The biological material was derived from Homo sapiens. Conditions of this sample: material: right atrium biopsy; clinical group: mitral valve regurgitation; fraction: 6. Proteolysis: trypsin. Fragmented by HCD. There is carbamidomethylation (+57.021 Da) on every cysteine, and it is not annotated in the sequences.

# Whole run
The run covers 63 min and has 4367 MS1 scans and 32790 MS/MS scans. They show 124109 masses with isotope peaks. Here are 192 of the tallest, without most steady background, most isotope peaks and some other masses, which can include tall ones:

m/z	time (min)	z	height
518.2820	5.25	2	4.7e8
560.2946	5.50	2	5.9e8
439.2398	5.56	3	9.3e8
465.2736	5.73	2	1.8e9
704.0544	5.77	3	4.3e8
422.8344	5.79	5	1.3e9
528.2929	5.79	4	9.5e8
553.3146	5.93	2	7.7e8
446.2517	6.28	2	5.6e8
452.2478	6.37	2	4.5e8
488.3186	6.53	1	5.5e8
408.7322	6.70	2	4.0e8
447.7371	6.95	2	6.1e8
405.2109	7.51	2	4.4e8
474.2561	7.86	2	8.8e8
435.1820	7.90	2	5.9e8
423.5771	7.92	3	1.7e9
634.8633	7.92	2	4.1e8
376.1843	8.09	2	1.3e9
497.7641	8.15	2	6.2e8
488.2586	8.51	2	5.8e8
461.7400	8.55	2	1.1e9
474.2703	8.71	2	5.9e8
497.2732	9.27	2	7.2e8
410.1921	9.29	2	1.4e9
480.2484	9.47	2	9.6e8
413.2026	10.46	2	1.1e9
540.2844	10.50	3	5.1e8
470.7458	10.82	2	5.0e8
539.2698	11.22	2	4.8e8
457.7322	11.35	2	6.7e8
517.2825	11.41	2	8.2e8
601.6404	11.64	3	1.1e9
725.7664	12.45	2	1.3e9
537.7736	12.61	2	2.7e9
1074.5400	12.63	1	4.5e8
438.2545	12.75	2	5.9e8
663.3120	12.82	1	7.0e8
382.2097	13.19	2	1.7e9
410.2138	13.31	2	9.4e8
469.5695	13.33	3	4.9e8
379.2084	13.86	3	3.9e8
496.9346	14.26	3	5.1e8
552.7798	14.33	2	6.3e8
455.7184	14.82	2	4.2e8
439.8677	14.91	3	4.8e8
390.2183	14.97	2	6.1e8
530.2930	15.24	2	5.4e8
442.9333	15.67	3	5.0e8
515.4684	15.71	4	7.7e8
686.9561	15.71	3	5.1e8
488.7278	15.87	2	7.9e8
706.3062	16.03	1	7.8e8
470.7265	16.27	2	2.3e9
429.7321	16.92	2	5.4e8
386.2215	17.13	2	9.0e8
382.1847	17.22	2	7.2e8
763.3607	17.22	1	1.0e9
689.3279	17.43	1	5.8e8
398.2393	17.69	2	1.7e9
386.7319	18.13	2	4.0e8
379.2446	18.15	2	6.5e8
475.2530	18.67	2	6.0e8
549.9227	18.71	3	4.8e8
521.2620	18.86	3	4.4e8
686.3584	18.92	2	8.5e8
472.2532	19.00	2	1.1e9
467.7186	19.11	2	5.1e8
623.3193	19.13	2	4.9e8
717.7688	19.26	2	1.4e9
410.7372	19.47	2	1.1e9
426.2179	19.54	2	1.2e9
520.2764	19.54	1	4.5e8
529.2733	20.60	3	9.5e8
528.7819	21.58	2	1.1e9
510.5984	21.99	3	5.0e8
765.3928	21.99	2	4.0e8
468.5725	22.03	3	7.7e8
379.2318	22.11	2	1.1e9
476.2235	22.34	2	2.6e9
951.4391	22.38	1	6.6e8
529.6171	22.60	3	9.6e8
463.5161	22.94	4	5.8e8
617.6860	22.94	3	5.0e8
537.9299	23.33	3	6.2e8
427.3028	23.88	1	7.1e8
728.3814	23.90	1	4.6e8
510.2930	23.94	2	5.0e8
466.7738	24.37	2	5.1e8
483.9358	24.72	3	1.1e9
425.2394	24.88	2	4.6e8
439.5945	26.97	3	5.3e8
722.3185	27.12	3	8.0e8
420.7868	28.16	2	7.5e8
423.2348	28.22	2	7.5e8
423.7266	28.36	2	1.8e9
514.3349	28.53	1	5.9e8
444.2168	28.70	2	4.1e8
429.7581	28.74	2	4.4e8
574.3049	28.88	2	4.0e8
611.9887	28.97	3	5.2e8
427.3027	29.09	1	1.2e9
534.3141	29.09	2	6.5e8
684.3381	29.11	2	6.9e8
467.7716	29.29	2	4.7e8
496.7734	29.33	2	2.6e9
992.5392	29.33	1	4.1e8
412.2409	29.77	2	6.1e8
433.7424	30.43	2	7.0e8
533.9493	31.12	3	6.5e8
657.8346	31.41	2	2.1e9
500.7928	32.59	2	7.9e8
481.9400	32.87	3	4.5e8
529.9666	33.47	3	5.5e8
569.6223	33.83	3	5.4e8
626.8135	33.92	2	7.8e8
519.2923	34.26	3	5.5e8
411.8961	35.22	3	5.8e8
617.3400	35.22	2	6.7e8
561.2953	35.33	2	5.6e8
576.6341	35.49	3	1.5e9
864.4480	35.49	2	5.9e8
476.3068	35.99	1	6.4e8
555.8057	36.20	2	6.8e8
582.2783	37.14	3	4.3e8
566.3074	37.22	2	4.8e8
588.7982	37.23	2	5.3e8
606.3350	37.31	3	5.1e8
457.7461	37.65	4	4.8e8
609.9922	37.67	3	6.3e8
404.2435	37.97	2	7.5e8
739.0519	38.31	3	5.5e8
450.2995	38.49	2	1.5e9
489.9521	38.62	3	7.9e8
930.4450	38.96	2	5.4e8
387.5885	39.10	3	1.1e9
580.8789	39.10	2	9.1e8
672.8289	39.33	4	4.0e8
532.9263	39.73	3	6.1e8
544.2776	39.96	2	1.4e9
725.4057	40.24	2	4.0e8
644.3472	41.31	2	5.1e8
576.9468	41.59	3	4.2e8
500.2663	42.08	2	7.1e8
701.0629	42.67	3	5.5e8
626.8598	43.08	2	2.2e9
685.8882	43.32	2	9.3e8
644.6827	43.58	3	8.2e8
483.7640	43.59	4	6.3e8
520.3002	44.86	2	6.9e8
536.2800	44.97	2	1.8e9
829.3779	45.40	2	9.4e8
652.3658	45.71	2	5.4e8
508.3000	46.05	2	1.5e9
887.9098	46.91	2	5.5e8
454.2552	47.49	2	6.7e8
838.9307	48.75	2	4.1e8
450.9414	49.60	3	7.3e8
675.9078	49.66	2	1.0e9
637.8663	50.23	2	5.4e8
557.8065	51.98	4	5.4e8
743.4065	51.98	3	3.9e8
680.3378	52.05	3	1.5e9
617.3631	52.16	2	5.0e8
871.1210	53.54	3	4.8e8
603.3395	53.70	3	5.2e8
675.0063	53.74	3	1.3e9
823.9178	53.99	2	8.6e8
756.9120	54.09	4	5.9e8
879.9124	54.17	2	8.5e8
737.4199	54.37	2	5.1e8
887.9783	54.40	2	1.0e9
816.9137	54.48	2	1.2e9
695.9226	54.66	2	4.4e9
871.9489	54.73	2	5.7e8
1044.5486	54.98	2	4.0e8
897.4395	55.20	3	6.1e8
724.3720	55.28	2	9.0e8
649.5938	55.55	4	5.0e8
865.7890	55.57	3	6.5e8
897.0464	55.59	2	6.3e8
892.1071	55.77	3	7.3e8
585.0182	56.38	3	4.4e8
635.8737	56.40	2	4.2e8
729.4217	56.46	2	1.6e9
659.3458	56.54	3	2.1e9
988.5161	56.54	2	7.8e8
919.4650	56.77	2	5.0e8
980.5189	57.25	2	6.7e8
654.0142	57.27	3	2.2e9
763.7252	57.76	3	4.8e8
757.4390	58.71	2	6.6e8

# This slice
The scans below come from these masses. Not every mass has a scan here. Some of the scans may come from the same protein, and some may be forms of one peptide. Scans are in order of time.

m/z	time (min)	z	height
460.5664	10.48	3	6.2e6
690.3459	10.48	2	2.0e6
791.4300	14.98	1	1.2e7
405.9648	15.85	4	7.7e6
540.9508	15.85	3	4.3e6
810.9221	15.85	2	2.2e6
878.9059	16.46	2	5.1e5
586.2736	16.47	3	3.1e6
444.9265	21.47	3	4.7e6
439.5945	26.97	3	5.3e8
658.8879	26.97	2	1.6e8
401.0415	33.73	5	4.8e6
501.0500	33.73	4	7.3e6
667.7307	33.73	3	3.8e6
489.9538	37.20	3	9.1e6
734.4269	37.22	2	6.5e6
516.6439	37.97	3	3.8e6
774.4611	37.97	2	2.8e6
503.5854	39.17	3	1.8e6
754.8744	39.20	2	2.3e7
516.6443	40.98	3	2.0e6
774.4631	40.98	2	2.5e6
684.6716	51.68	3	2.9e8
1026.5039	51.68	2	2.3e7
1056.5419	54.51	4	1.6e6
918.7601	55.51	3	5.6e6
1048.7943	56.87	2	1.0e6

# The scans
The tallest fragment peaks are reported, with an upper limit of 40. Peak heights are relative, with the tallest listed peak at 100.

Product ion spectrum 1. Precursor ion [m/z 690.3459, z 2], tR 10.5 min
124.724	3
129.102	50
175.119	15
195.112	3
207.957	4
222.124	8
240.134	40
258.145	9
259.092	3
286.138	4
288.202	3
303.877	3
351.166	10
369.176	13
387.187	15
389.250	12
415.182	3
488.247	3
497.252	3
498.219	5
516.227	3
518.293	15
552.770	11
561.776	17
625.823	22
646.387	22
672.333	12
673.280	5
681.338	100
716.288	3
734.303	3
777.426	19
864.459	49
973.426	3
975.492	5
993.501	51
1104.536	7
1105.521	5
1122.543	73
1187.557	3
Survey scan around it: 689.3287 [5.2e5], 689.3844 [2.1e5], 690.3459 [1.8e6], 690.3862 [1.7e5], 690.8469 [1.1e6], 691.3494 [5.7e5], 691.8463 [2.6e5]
Candidates, best first:
- EKEESMKETLR [99%]
Protein: Dehydrogenase/reductase SDR family member 4 (DHRS4, Q9BTZ2) (or a close relative)
Annotation: {"y1": 175.12, "y2": 288.20, "y3": 389.25, "y4": 518.29, "y5": 646.39, "y6": 777.43, "y7": 864.46, "y8": 993.50, "y8²⁺": 497.25, "y9": 1122.54, "y9²⁺": 561.78, "y10²⁺": 625.82, "b2": 258.15, "b3": 387.19, "b4": 516.23, "b6": 734.30, "y8-H2O": 975.49, "y8-H2O²⁺": 488.25, "y9-H2O": 1104.54, "y9-NH3": 1105.52, "y9-H2O²⁺": 552.77, "b2-H2O": 240.13, "b3-H2O": 369.18, "b4-H2O": 498.22, "b6-H2O": 716.29, "b8-H2O": 973.43, "b10-H2O": 1187.56, "parent-H2O²⁺": 681.34, "int EE": 259.09}

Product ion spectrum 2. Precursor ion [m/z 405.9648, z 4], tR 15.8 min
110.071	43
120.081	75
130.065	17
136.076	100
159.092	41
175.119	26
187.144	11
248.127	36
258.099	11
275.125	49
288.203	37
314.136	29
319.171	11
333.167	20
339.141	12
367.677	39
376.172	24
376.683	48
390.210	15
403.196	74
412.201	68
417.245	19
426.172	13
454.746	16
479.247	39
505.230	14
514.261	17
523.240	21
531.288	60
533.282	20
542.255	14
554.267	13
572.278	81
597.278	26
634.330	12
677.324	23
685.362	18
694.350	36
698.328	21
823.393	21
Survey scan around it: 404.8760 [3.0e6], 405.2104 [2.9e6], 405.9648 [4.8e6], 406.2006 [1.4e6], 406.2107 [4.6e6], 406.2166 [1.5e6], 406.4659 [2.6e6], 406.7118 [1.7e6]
Candidates, best first:
- RANHWSAIIGGSHSK [99%]
Protein: Spondin-1 (SPON1, Q9HCB6)
Annotation: {"y6": 572.28, "y7": 685.36, "b4": 479.25, "b5²⁺": 333.17, "b6²⁺": 376.68, "b7": 823.39, "b7²⁺": 412.20, "b13²⁺": 694.35, "y6-H2O": 554.27, "b6-H2O²⁺": 367.68, "b7-H2O²⁺": 403.20, "int GGSH": 339.14, "imm. H": 110.07, "imm. W": 159.09}

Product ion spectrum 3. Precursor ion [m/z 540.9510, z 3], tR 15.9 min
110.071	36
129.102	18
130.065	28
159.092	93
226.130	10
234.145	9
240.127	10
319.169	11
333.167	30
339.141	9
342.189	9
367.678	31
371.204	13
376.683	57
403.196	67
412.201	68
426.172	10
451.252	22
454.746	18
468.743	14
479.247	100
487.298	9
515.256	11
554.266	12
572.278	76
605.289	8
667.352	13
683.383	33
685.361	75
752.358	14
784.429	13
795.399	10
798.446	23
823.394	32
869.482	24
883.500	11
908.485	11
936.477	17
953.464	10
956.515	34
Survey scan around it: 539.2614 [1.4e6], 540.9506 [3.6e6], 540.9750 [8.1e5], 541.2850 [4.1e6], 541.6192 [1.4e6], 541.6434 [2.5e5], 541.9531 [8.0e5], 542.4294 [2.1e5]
Same neutral mass as scan 2, in a different charge state and at about the same time. Shared peaks include that scan's b4, b5²⁺, b6²⁺, b7, b7²⁺, y6 and y7.
Candidates, best first:
- RANHWSAIIGGSHSK [99%]
Protein: Spondin-1 (SPON1, Q9HCB6)
Annotation: {"y2": 234.15, "y3": 371.20, "y5": 515.26, "y6": 572.28, "y7": 685.36, "y8": 798.45, "y9": 869.48, "y10": 956.52, "b3": 342.19, "b4": 479.25, "b4²⁺": 240.13, "b5²⁺": 333.17, "b6": 752.36, "b6²⁺": 376.68, "b7": 823.39, "b7²⁺": 412.20, "b8": 936.48, "b8²⁺": 468.74, "y1-H2O": 129.10, "y6-H2O": 554.27, "y7-H2O": 667.35, "b6-H2O²⁺": 367.68, "b7-H2O²⁺": 403.20, "a4": 451.25, "a7": 795.40, "a8": 908.49, "int GGSH": 339.14, "imm. H": 110.07, "imm. W": 159.09}

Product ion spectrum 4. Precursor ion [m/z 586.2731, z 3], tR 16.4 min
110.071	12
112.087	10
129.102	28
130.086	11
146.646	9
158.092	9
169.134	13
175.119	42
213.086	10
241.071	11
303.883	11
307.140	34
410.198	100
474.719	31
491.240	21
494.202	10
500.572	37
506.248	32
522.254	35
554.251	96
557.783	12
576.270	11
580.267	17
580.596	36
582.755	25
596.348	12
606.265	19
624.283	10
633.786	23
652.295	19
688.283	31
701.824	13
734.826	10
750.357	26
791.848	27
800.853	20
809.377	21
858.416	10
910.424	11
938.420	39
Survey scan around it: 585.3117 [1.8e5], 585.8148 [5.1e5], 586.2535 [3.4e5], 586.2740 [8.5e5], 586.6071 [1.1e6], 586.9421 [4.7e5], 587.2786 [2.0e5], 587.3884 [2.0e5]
Candidates, best first:
- (pyro)-QEPVRSEEGRDMANR [99%]
Protein: Rho-related GTP-binding protein RhoC (RHOC, P08134)
Annotation: {"y1": 175.12, "y4": 491.24, "y5": 606.27, "y7²⁺": 410.20, "y8²⁺": 474.72, "y10²⁺": 582.76, "y13³⁺": 506.25, "b7": 809.38, "b8": 938.42, "b10²⁺": 576.27, "b11²⁺": 633.79, "b13²⁺": 734.83, "b14²⁺": 791.85, "y1-NH3": 158.09, "y11-NH3²⁺": 652.30, "y12-NH3²⁺": 701.82, "y13-NH3²⁺": 750.36, "a2": 213.09, "a8": 910.42, "parent-H2O³⁺": 580.27, "parent-NH3³⁺": 580.60, "imm. R-NH3": 112.09}

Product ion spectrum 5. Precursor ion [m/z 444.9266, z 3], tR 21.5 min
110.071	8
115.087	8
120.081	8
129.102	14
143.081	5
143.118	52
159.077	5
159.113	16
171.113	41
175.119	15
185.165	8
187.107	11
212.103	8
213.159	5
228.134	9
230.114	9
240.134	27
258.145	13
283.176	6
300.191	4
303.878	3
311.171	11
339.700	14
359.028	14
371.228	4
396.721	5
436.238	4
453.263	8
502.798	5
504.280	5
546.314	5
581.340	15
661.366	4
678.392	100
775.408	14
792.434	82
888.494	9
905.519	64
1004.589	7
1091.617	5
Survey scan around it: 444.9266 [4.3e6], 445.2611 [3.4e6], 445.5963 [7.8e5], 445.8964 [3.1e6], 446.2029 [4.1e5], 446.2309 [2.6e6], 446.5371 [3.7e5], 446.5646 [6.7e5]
Candidates, best first:
- VAASVLNP(ox)YVKR [55%]
- something unlisted [45%]
Protein: ATP synthase peripheral stalk subunit OSCP, mitochondrial (ATP5PO, P48047), if the peptide is right
Annotation: {"y1": 175.12, "y4²⁺": 283.18, "y5": 678.39, "y5²⁺": 339.70, "y6": 792.43, "y6²⁺": 396.72, "y7": 905.52, "y7²⁺": 453.26, "y8": 1004.59, "y8²⁺": 502.80, "y9": 1091.62, "y9²⁺": 546.31, "b2": 171.11, "y5-NH3": 661.37, "y6-NH3": 775.41, "y7-NH3": 888.49, "b4-H2O": 311.17, "a2": 143.12, "int AA-CO": 115.09, "int AA": 143.08, "int AS": 159.08, "int SV-CO": 159.11, "int VL-CO": 185.17, "int SV": 187.11, "int AAS-H2O": 212.10, "int VL": 213.16, "int LN": 228.13, "int AAS": 230.11, "int ASV-H2O": 240.13, "int ASV": 258.15, "int SVL": 300.19, "int ASVL": 371.23, "int P(ox)YVK": 504.28}

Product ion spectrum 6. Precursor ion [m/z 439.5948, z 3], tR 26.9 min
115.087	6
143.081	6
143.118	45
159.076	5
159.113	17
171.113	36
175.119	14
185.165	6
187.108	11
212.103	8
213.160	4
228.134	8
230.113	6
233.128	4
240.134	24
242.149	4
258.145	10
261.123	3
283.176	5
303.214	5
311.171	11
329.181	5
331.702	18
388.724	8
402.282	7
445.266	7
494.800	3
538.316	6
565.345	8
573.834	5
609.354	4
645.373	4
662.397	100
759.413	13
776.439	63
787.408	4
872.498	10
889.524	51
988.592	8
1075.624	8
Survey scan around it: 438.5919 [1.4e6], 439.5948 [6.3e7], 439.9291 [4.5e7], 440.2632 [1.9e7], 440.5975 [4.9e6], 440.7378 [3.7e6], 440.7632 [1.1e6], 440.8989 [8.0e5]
Candidates, best first:
- VAASVLNPYVKR [99%]
Protein: ATP synthase peripheral stalk subunit OSCP, mitochondrial (ATP5PO, P48047)
Annotation: {"y1": 175.12, "y2": 303.21, "y3": 402.28, "y4": 565.35, "y4²⁺": 283.18, "y5": 662.40, "y5²⁺": 331.70, "y6": 776.44, "y6²⁺": 388.72, "y7": 889.52, "y7²⁺": 445.27, "y8": 988.59, "y8²⁺": 494.80, "y9": 1075.62, "y9²⁺": 538.32, "y10²⁺": 573.83, "y11²⁺": 609.35, "b2": 171.11, "b3": 242.15, "b4": 329.18, "y5-NH3": 645.37, "y6-NH3": 759.41, "y7-NH3": 872.50, "b4-H2O": 311.17, "a2": 143.12, "int AA-CO": 115.09, "int AA": 143.08, "int AS": 159.08, "int SV-CO": 159.11, "int VL-CO": 185.17, "int SV": 187.11, "int NP": 212.10, "int VL": 213.16, "int LN": 228.13, "int AAS": 230.11, "int PY-CO": 233.13, "int ASV-H2O": 240.13, "int ASV": 258.15, "int PY": 261.12}

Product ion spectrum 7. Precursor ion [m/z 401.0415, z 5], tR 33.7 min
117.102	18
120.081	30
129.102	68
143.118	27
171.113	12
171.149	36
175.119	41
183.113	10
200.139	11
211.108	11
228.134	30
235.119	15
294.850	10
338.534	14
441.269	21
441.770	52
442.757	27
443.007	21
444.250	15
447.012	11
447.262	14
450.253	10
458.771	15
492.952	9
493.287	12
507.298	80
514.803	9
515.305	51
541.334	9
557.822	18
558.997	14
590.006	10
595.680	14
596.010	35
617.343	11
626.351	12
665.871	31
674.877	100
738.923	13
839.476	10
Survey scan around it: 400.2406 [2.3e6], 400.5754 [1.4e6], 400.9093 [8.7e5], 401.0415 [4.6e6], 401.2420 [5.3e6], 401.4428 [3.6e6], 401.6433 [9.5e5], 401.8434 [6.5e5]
Candidates, best first:
- VVQVVKPHTPLIRFPDR [98%]
Protein: Alpha-ketoglutarate dehydrogenase component 4 (KGD4, P82909)
Annotation: {"y1": 175.12, "y7²⁺": 458.77, "y8²⁺": 507.30, "y8³⁺": 338.53, "y9²⁺": 557.82, "y10²⁺": 626.35, "y11²⁺": 674.88, "y11³⁺": 450.25, "y12²⁺": 738.92, "y12³⁺": 492.95, "y14³⁺": 559.00, "y10-H2O²⁺": 617.34, "y11-H2O²⁺": 665.87, "a2": 171.15, "int VQ-CO": 200.14, "int VQ": 228.13, "int PH": 235.12, "imm. F": 120.08, "y12³⁺+i": 493.29}

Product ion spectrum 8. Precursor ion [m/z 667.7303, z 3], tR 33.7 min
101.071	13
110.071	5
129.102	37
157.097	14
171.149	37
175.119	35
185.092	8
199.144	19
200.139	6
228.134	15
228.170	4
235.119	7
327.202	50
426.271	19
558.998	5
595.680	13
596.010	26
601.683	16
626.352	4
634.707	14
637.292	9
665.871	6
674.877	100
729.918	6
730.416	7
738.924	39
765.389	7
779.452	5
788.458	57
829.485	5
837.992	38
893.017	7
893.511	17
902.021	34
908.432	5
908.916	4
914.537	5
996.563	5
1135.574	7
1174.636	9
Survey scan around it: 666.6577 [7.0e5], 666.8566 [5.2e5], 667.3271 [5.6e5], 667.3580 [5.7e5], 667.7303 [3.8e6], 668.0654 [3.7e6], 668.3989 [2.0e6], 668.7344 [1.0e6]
Same neutral mass as scan 7, at another charge and at about the same time. Shared peaks include scan 7's y1, y10²⁺, y11²⁺, y12²⁺ and y14³⁺.
Candidates, best first:
- VVQVVKPHTPLIRFPDR [90%]
Protein: Alpha-ketoglutarate dehydrogenase component 4 (KGD4, P82909)
Annotation: {"y1": 175.12, "y10²⁺": 626.35, "y11²⁺": 674.88, "y12²⁺": 738.92, "y13²⁺": 788.46, "y14²⁺": 837.99, "y14³⁺": 559.00, "y15²⁺": 902.02, "y15³⁺": 601.68, "y16³⁺": 634.71, "b2": 199.14, "b3": 327.20, "b4": 426.27, "y8-NH3": 996.56, "y11-H2O²⁺": 665.87, "y12-H2O²⁺": 729.92, "y12-NH3²⁺": 730.42, "y13-H2O²⁺": 779.45, "y14-NH3²⁺": 829.49, "y15-H2O²⁺": 893.02, "y15-NH3²⁺": 893.51, "a2": 171.15, "int VQ-CO": 200.14, "int VQ": 228.13, "int VK": 228.17, "int PH": 235.12, "imm. Q": 101.07, "imm. H": 110.07}

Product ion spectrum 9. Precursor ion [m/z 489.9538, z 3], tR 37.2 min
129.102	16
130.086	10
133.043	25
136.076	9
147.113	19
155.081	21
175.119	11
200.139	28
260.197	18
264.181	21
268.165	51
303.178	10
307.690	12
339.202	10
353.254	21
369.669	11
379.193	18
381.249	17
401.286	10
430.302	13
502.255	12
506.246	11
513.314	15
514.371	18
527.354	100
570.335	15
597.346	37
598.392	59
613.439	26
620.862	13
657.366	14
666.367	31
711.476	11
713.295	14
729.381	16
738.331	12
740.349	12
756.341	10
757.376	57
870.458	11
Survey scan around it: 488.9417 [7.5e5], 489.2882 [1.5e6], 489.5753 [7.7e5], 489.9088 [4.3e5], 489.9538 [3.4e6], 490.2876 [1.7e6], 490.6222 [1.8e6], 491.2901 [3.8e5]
Candidates, best first:
- NIRVNCLAPGLIK [99%]
Protein: Dehydrogenase/reductase SDR family member 4 (DHRS4, Q9BTZ2) (or a close relative)
Annotation: {"y1": 147.11, "y2": 260.20, "y4": 430.30, "y5": 527.35, "y5²⁺": 264.18, "y6": 598.39, "y7": 711.48, "y11²⁺": 620.86, "b5": 597.35, "b6": 757.38, "b6²⁺": 379.19, "b7": 870.46, "y1-H2O": 129.10, "y1-NH3": 130.09, "b6-NH3": 740.35, "a2": 200.14, "a6": 729.38, "int PG": 155.08, "int PGL": 268.17, "int LAPG": 339.20, "int PGLI": 381.25, "imm. C(cam)": 133.04}

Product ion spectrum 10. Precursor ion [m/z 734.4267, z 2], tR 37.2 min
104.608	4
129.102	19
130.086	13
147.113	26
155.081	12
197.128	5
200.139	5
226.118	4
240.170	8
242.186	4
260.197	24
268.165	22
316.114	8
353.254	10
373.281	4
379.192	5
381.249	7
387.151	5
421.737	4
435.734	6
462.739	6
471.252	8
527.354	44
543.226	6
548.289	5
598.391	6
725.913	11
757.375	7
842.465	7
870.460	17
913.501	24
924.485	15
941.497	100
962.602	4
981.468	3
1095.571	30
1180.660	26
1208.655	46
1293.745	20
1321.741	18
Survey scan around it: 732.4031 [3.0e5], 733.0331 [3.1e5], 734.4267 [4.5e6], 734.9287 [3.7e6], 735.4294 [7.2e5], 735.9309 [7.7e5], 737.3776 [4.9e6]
Same neutral mass as scan 9, in a different charge state and at about the same time. Recurring here: scan 9's b6, b6²⁺, b7, y1, y2, y5 and y6.
Candidates, best first:
- NIRVNCLAPGLIK [99%]
Protein: Dehydrogenase/reductase SDR family member 4 (DHRS4, Q9BTZ2) (or a close relative)
Annotation: {"y1": 147.11, "y2": 260.20, "y3": 373.28, "y5": 527.35, "y6": 598.39, "b6": 757.38, "b6²⁺": 379.19, "b7": 870.46, "b7²⁺": 435.73, "b8": 941.50, "b8²⁺": 471.25, "b10": 1095.57, "b10²⁺": 548.29, "b11": 1208.66, "b12": 1321.74, "y1-H2O": 129.10, "y1-NH3": 130.09, "y2-H2O": 242.19, "b8-NH3²⁺": 462.74, "a2": 200.14, "a7": 842.47, "a8": 913.50, "a11": 1180.66, "a12": 1293.75, "parent-NH3²⁺": 725.91, "int PG": 155.08, "int APG": 226.12, "int PGL": 268.17, "int PGLI": 381.25}

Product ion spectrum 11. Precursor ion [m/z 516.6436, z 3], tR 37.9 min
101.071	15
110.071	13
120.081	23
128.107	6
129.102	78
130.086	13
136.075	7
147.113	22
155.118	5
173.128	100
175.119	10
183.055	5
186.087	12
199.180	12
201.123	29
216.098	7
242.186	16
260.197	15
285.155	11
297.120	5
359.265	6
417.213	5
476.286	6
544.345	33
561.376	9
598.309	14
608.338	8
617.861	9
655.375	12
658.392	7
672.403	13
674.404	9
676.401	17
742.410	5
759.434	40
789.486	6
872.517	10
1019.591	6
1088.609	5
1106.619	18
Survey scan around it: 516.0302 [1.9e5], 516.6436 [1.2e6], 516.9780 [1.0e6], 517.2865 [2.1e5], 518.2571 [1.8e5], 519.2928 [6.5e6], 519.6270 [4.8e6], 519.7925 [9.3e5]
Candidates, best first:
- TVLKSFLSQGQVLK [99%]
Protein: ATP synthase peripheral stalk subunit OSCP, mitochondrial (ATP5PO, P48047)
Annotation: {"y1": 147.11, "y2": 260.20, "y3": 359.27, "y5": 544.35, "y6": 672.40, "y7": 759.43, "y8": 872.52, "y9": 1019.59, "y10": 1106.62, "y11²⁺": 617.86, "y12²⁺": 674.40, "b2": 201.12, "b6": 676.40, "b7": 789.49, "y1-H2O": 129.10, "y1-NH3": 130.09, "y2-H2O": 242.19, "y6-NH3": 655.38, "y7-NH3": 742.41, "y10-H2O": 1088.61, "b6-H2O": 658.39, "a2": 173.13, "int QG": 186.09, "int SQ": 216.10, "int GQV": 285.16, "int LKSF": 476.29, "imm. Q": 101.07, "imm. F": 120.08}

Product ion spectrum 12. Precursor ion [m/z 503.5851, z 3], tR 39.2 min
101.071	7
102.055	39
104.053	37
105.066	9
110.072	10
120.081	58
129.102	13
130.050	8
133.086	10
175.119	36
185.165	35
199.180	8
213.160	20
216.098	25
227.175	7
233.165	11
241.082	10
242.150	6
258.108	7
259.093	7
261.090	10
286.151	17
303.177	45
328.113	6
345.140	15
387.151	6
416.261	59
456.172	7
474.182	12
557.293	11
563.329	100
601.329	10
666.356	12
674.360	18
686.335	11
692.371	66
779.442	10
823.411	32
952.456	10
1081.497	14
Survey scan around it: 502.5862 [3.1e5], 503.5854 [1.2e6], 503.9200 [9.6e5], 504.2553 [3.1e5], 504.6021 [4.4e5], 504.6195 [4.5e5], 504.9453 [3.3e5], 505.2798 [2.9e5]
Candidates, best first:
- LVSQEEMEFIQR [99%]
Protein: Alpha-ketoglutarate dehydrogenase component 4 (KGD4, P82909)
Annotation: {"y1": 175.12, "y2": 303.18, "y3": 416.26, "y4": 563.33, "y5": 692.37, "y6": 823.41, "y7": 952.46, "y8": 1081.50, "b2": 213.16, "b5": 557.29, "b6": 686.34, "y2-NH3": 286.15, "y5-H2O": 674.36, "a2": 185.17, "int SQ": 216.10, "int EE-H2O": 241.08, "int IQ": 242.15, "int QE": 258.11, "int EE": 259.09, "int EM": 261.09, "int SQE": 345.14, "int QEE": 387.15, "int SQEE": 474.18, "imm. Q": 101.07, "imm. E": 102.06, "imm. M": 104.05, "imm. F": 120.08}

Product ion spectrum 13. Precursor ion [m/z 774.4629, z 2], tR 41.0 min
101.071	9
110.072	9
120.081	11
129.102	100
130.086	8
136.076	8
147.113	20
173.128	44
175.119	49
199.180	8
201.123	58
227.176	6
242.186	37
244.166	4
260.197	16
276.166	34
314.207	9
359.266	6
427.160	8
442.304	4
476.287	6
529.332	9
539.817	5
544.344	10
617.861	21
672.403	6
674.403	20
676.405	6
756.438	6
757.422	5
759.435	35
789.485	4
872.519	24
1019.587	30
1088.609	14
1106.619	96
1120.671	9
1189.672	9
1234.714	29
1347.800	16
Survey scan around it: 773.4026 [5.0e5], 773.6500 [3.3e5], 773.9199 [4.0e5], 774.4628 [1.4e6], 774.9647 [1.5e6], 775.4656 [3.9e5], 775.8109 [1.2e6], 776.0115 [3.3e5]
The same neutral mass as scan 11, in a different charge state, but 3 min later. Recurring here: that scan's y5, y6, y7, y8, y9, y10, y11²⁺ and y12²⁺.
Candidates, best first:
- TVLKSFLSQGQVLK [99%]
Protein: ATP synthase peripheral stalk subunit OSCP, mitochondrial (ATP5PO, P48047)
Annotation: {"y1": 147.11, "y2": 260.20, "y3": 359.27, "y5": 544.34, "y6": 672.40, "y7": 759.44, "y8": 872.52, "y9": 1019.59, "y10": 1106.62, "y11": 1234.71, "y11²⁺": 617.86, "y12": 1347.80, "y12²⁺": 674.40, "b2": 201.12, "b3": 314.21, "b4": 442.30, "b5": 529.33, "b6": 676.41, "b7": 789.49, "y1-H2O": 129.10, "y1-NH3": 130.09, "y2-H2O": 242.19, "y10-H2O": 1088.61, "a2": 173.13, "int LKSF": 476.29, "imm. Q": 101.07, "imm. F": 120.08}

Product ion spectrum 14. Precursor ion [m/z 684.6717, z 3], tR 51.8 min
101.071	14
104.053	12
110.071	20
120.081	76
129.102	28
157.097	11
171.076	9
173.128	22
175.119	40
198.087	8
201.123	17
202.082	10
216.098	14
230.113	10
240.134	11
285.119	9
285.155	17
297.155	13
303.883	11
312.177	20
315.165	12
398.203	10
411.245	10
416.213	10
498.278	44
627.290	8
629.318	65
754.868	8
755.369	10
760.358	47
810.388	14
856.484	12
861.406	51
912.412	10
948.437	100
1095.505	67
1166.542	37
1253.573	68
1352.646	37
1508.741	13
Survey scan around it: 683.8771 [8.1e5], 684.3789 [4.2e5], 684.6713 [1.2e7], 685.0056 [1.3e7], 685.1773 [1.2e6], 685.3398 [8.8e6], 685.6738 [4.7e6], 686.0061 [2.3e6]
Candidates, best first:
- LSNTQGVVSAFSTMMSVHR [99%]
Protein: ATP synthase peripheral stalk subunit OSCP, mitochondrial (ATP5PO, P48047)
Annotation: {"y1": 175.12, "y2": 312.18, "y3": 411.25, "y4": 498.28, "y5": 629.32, "y6": 760.36, "y7": 861.41, "y8": 948.44, "y9": 1095.51, "y10": 1166.54, "y11": 1253.57, "y11²⁺": 627.29, "y12": 1352.65, "y14": 1508.74, "y14²⁺": 754.87, "b2": 201.12, "b3": 315.17, "b4": 416.21, "y15-NH3²⁺": 810.39, "b3-H2O": 297.16, "b4-H2O": 398.20, "a2": 173.13, "int GV-CO": 129.10, "int GV": 157.10, "int NT-H2O": 198.09, "int SN": 202.08, "int NT": 216.10, "int TQ": 230.11, "int QGV": 285.16, "imm. Q": 101.07, "imm. M": 104.05, "imm. H": 110.07, "imm. F": 120.08, "y14²⁺+i": 755.37}

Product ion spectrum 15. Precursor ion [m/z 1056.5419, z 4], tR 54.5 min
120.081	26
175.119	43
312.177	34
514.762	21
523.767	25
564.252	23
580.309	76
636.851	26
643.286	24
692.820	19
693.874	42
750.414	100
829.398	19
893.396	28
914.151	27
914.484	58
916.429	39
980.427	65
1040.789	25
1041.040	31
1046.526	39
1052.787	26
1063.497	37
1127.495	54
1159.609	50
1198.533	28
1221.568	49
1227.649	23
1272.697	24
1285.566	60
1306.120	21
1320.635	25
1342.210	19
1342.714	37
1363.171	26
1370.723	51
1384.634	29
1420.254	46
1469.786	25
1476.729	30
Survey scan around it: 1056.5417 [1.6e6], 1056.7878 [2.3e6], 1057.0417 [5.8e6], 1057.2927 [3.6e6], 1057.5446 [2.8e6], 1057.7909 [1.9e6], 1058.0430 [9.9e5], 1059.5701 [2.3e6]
Candidates, best first:
- ERFSPLTTNLINLLAENGRLSNTQGVVSAFSTM(ox)M(ox)SVHR [90%]
Protein: ATP synthase peripheral stalk subunit OSCP, mitochondrial (ATP5PO, P48047)
Annotation: {"y1": 175.12, "y2": 312.18, "y7": 893.40, "y8": 980.43, "y9": 1127.50, "y9²⁺": 564.25, "y10": 1198.53, "y11": 1285.57, "y11²⁺": 643.29, "y12": 1384.63, "y12²⁺": 692.82, "y24²⁺": 1306.12, "b9": 1046.53, "b9²⁺": 523.77, "b10": 1159.61, "b10²⁺": 580.31, "b11": 1272.70, "b11²⁺": 636.85, "b12²⁺": 693.87, "b13²⁺": 750.41, "b22²⁺": 1227.65, "b24²⁺": 1342.21, "b25²⁺": 1370.72, "b25³⁺": 914.15, "b26²⁺": 1420.25, "b27²⁺": 1469.79, "y7-CH4SO": 829.40, "y8-CH4SO": 916.43, "y9-CH4SO": 1063.50, "y11-CH4SO": 1221.57, "y12-CH4SO": 1320.64, "y14-CH4SO": 1476.73, "b9-H2O²⁺": 514.76, "imm. F": 120.08, "b25³⁺+i": 914.48, "b24²⁺+i": 1342.71}

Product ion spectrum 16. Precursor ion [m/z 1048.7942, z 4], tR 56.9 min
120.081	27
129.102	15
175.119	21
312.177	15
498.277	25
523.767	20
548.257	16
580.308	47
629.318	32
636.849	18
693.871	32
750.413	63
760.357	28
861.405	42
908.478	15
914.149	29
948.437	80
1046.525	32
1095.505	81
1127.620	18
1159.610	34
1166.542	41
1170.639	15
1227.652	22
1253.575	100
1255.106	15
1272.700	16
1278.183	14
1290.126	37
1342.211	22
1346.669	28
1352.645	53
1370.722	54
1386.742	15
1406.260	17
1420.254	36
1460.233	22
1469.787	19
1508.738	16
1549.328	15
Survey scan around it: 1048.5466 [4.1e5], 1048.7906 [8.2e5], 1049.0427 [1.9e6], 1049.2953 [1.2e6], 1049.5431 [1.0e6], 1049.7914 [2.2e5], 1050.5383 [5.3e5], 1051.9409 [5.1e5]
Candidates, best first:
- ERFSPLTTNLINLLAENGRLSNTQGVVSAFSTMMSVHR picked at isotope +1 [99%]
Protein: ATP synthase peripheral stalk subunit OSCP, mitochondrial (ATP5PO, P48047)
Annotation: {"y1": 175.12, "y2": 312.18, "y4": 498.28, "y5": 629.32, "y6": 760.36, "y7": 861.41, "y8": 948.44, "y9": 1095.51, "y9²⁺": 548.26, "y10": 1166.54, "y11": 1253.58, "y12": 1352.65, "y14": 1508.74, "y24²⁺": 1290.13, "y25²⁺": 1346.67, "y27²⁺": 1460.23, "b9": 1046.53, "b9²⁺": 523.77, "b10": 1159.61, "b10²⁺": 580.31, "b11": 1272.70, "b11²⁺": 636.85, "b12": 1386.74, "b12²⁺": 693.87, "b13²⁺": 750.41, "b21²⁺": 1170.64, "b22²⁺": 1227.65, "b23²⁺": 1278.18, "b24²⁺": 1342.21, "b25²⁺": 1370.72, "b25³⁺": 914.15, "b26²⁺": 1420.25, "b27²⁺": 1469.79, "imm. F": 120.08}

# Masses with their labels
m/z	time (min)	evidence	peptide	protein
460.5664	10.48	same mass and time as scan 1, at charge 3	EKEESMKETLR	DHRS4 (or a close relative)
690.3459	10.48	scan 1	EKEESMKETLR	DHRS4 (or a close relative)
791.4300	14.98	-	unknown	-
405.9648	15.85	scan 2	RANHWSAIIGGSHSK	SPON1
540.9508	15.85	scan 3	RANHWSAIIGGSHSK	SPON1
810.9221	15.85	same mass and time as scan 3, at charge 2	RANHWSAIIGGSHSK	SPON1
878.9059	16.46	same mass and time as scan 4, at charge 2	(pyro)-QEPVRSEEGRDMANR	RHOC
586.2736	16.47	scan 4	(pyro)-QEPVRSEEGRDMANR	RHOC
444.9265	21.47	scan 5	VAASVLNP(ox)YVKR (uncertain)	ATP5PO, if the peptide is right
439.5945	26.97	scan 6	VAASVLNPYVKR	ATP5PO
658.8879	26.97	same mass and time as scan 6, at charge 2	VAASVLNPYVKR	ATP5PO
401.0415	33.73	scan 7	VVQVVKPHTPLIRFPDR	KGD4
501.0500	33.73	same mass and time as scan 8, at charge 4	VVQVVKPHTPLIRFPDR	KGD4
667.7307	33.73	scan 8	VVQVVKPHTPLIRFPDR	KGD4
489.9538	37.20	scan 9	NIRVNCLAPGLIK	DHRS4 (or a close relative)
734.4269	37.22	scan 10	NIRVNCLAPGLIK	DHRS4 (or a close relative)
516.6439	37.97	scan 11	TVLKSFLSQGQVLK	ATP5PO
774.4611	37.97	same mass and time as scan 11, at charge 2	TVLKSFLSQGQVLK	ATP5PO
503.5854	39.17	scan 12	LVSQEEMEFIQR	KGD4
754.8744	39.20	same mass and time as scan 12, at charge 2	LVSQEEMEFIQR	KGD4
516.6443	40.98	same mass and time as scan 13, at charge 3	TVLKSFLSQGQVLK	ATP5PO
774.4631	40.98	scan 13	TVLKSFLSQGQVLK	ATP5PO
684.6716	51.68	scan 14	LSNTQGVVSAFSTMMSVHR	ATP5PO
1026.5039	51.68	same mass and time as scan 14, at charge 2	LSNTQGVVSAFSTMMSVHR	ATP5PO
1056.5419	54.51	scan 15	ERFSPLTTNLINLLAENGRLSNTQGVVSAFSTM(ox)M(ox)SVHR	ATP5PO
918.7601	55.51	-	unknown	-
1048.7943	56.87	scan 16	ERFSPLTTNLINLLAENGRLSNTQGVVSAFSTMMSVHR picked at isotope +1	ATP5PO

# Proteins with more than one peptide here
- Scans 1, 9 and 10: 2 peptides of Dehydrogenase/reductase SDR family member 4 (DHRS4, Q9BTZ2). These scans cover residues 204-216 and 228-238 of its 278 residues. Each could also come from a close relative.
- Scans 6, 11, 13, 14, 15 and 16: 4 peptides of ATP synthase peripheral stalk subunit OSCP, mitochondrial (ATP5PO, P48047). These scans cover residues 74-85, 99-136 and 159-172 of its 213 residues. Scan 5 may belong here too.
- Scans 7, 8 and 12: 2 peptides of Alpha-ketoglutarate dehydrogenase component 4 (KGD4, P82909). These scans cover residues 12-28 and 88-99 of its 103 residues.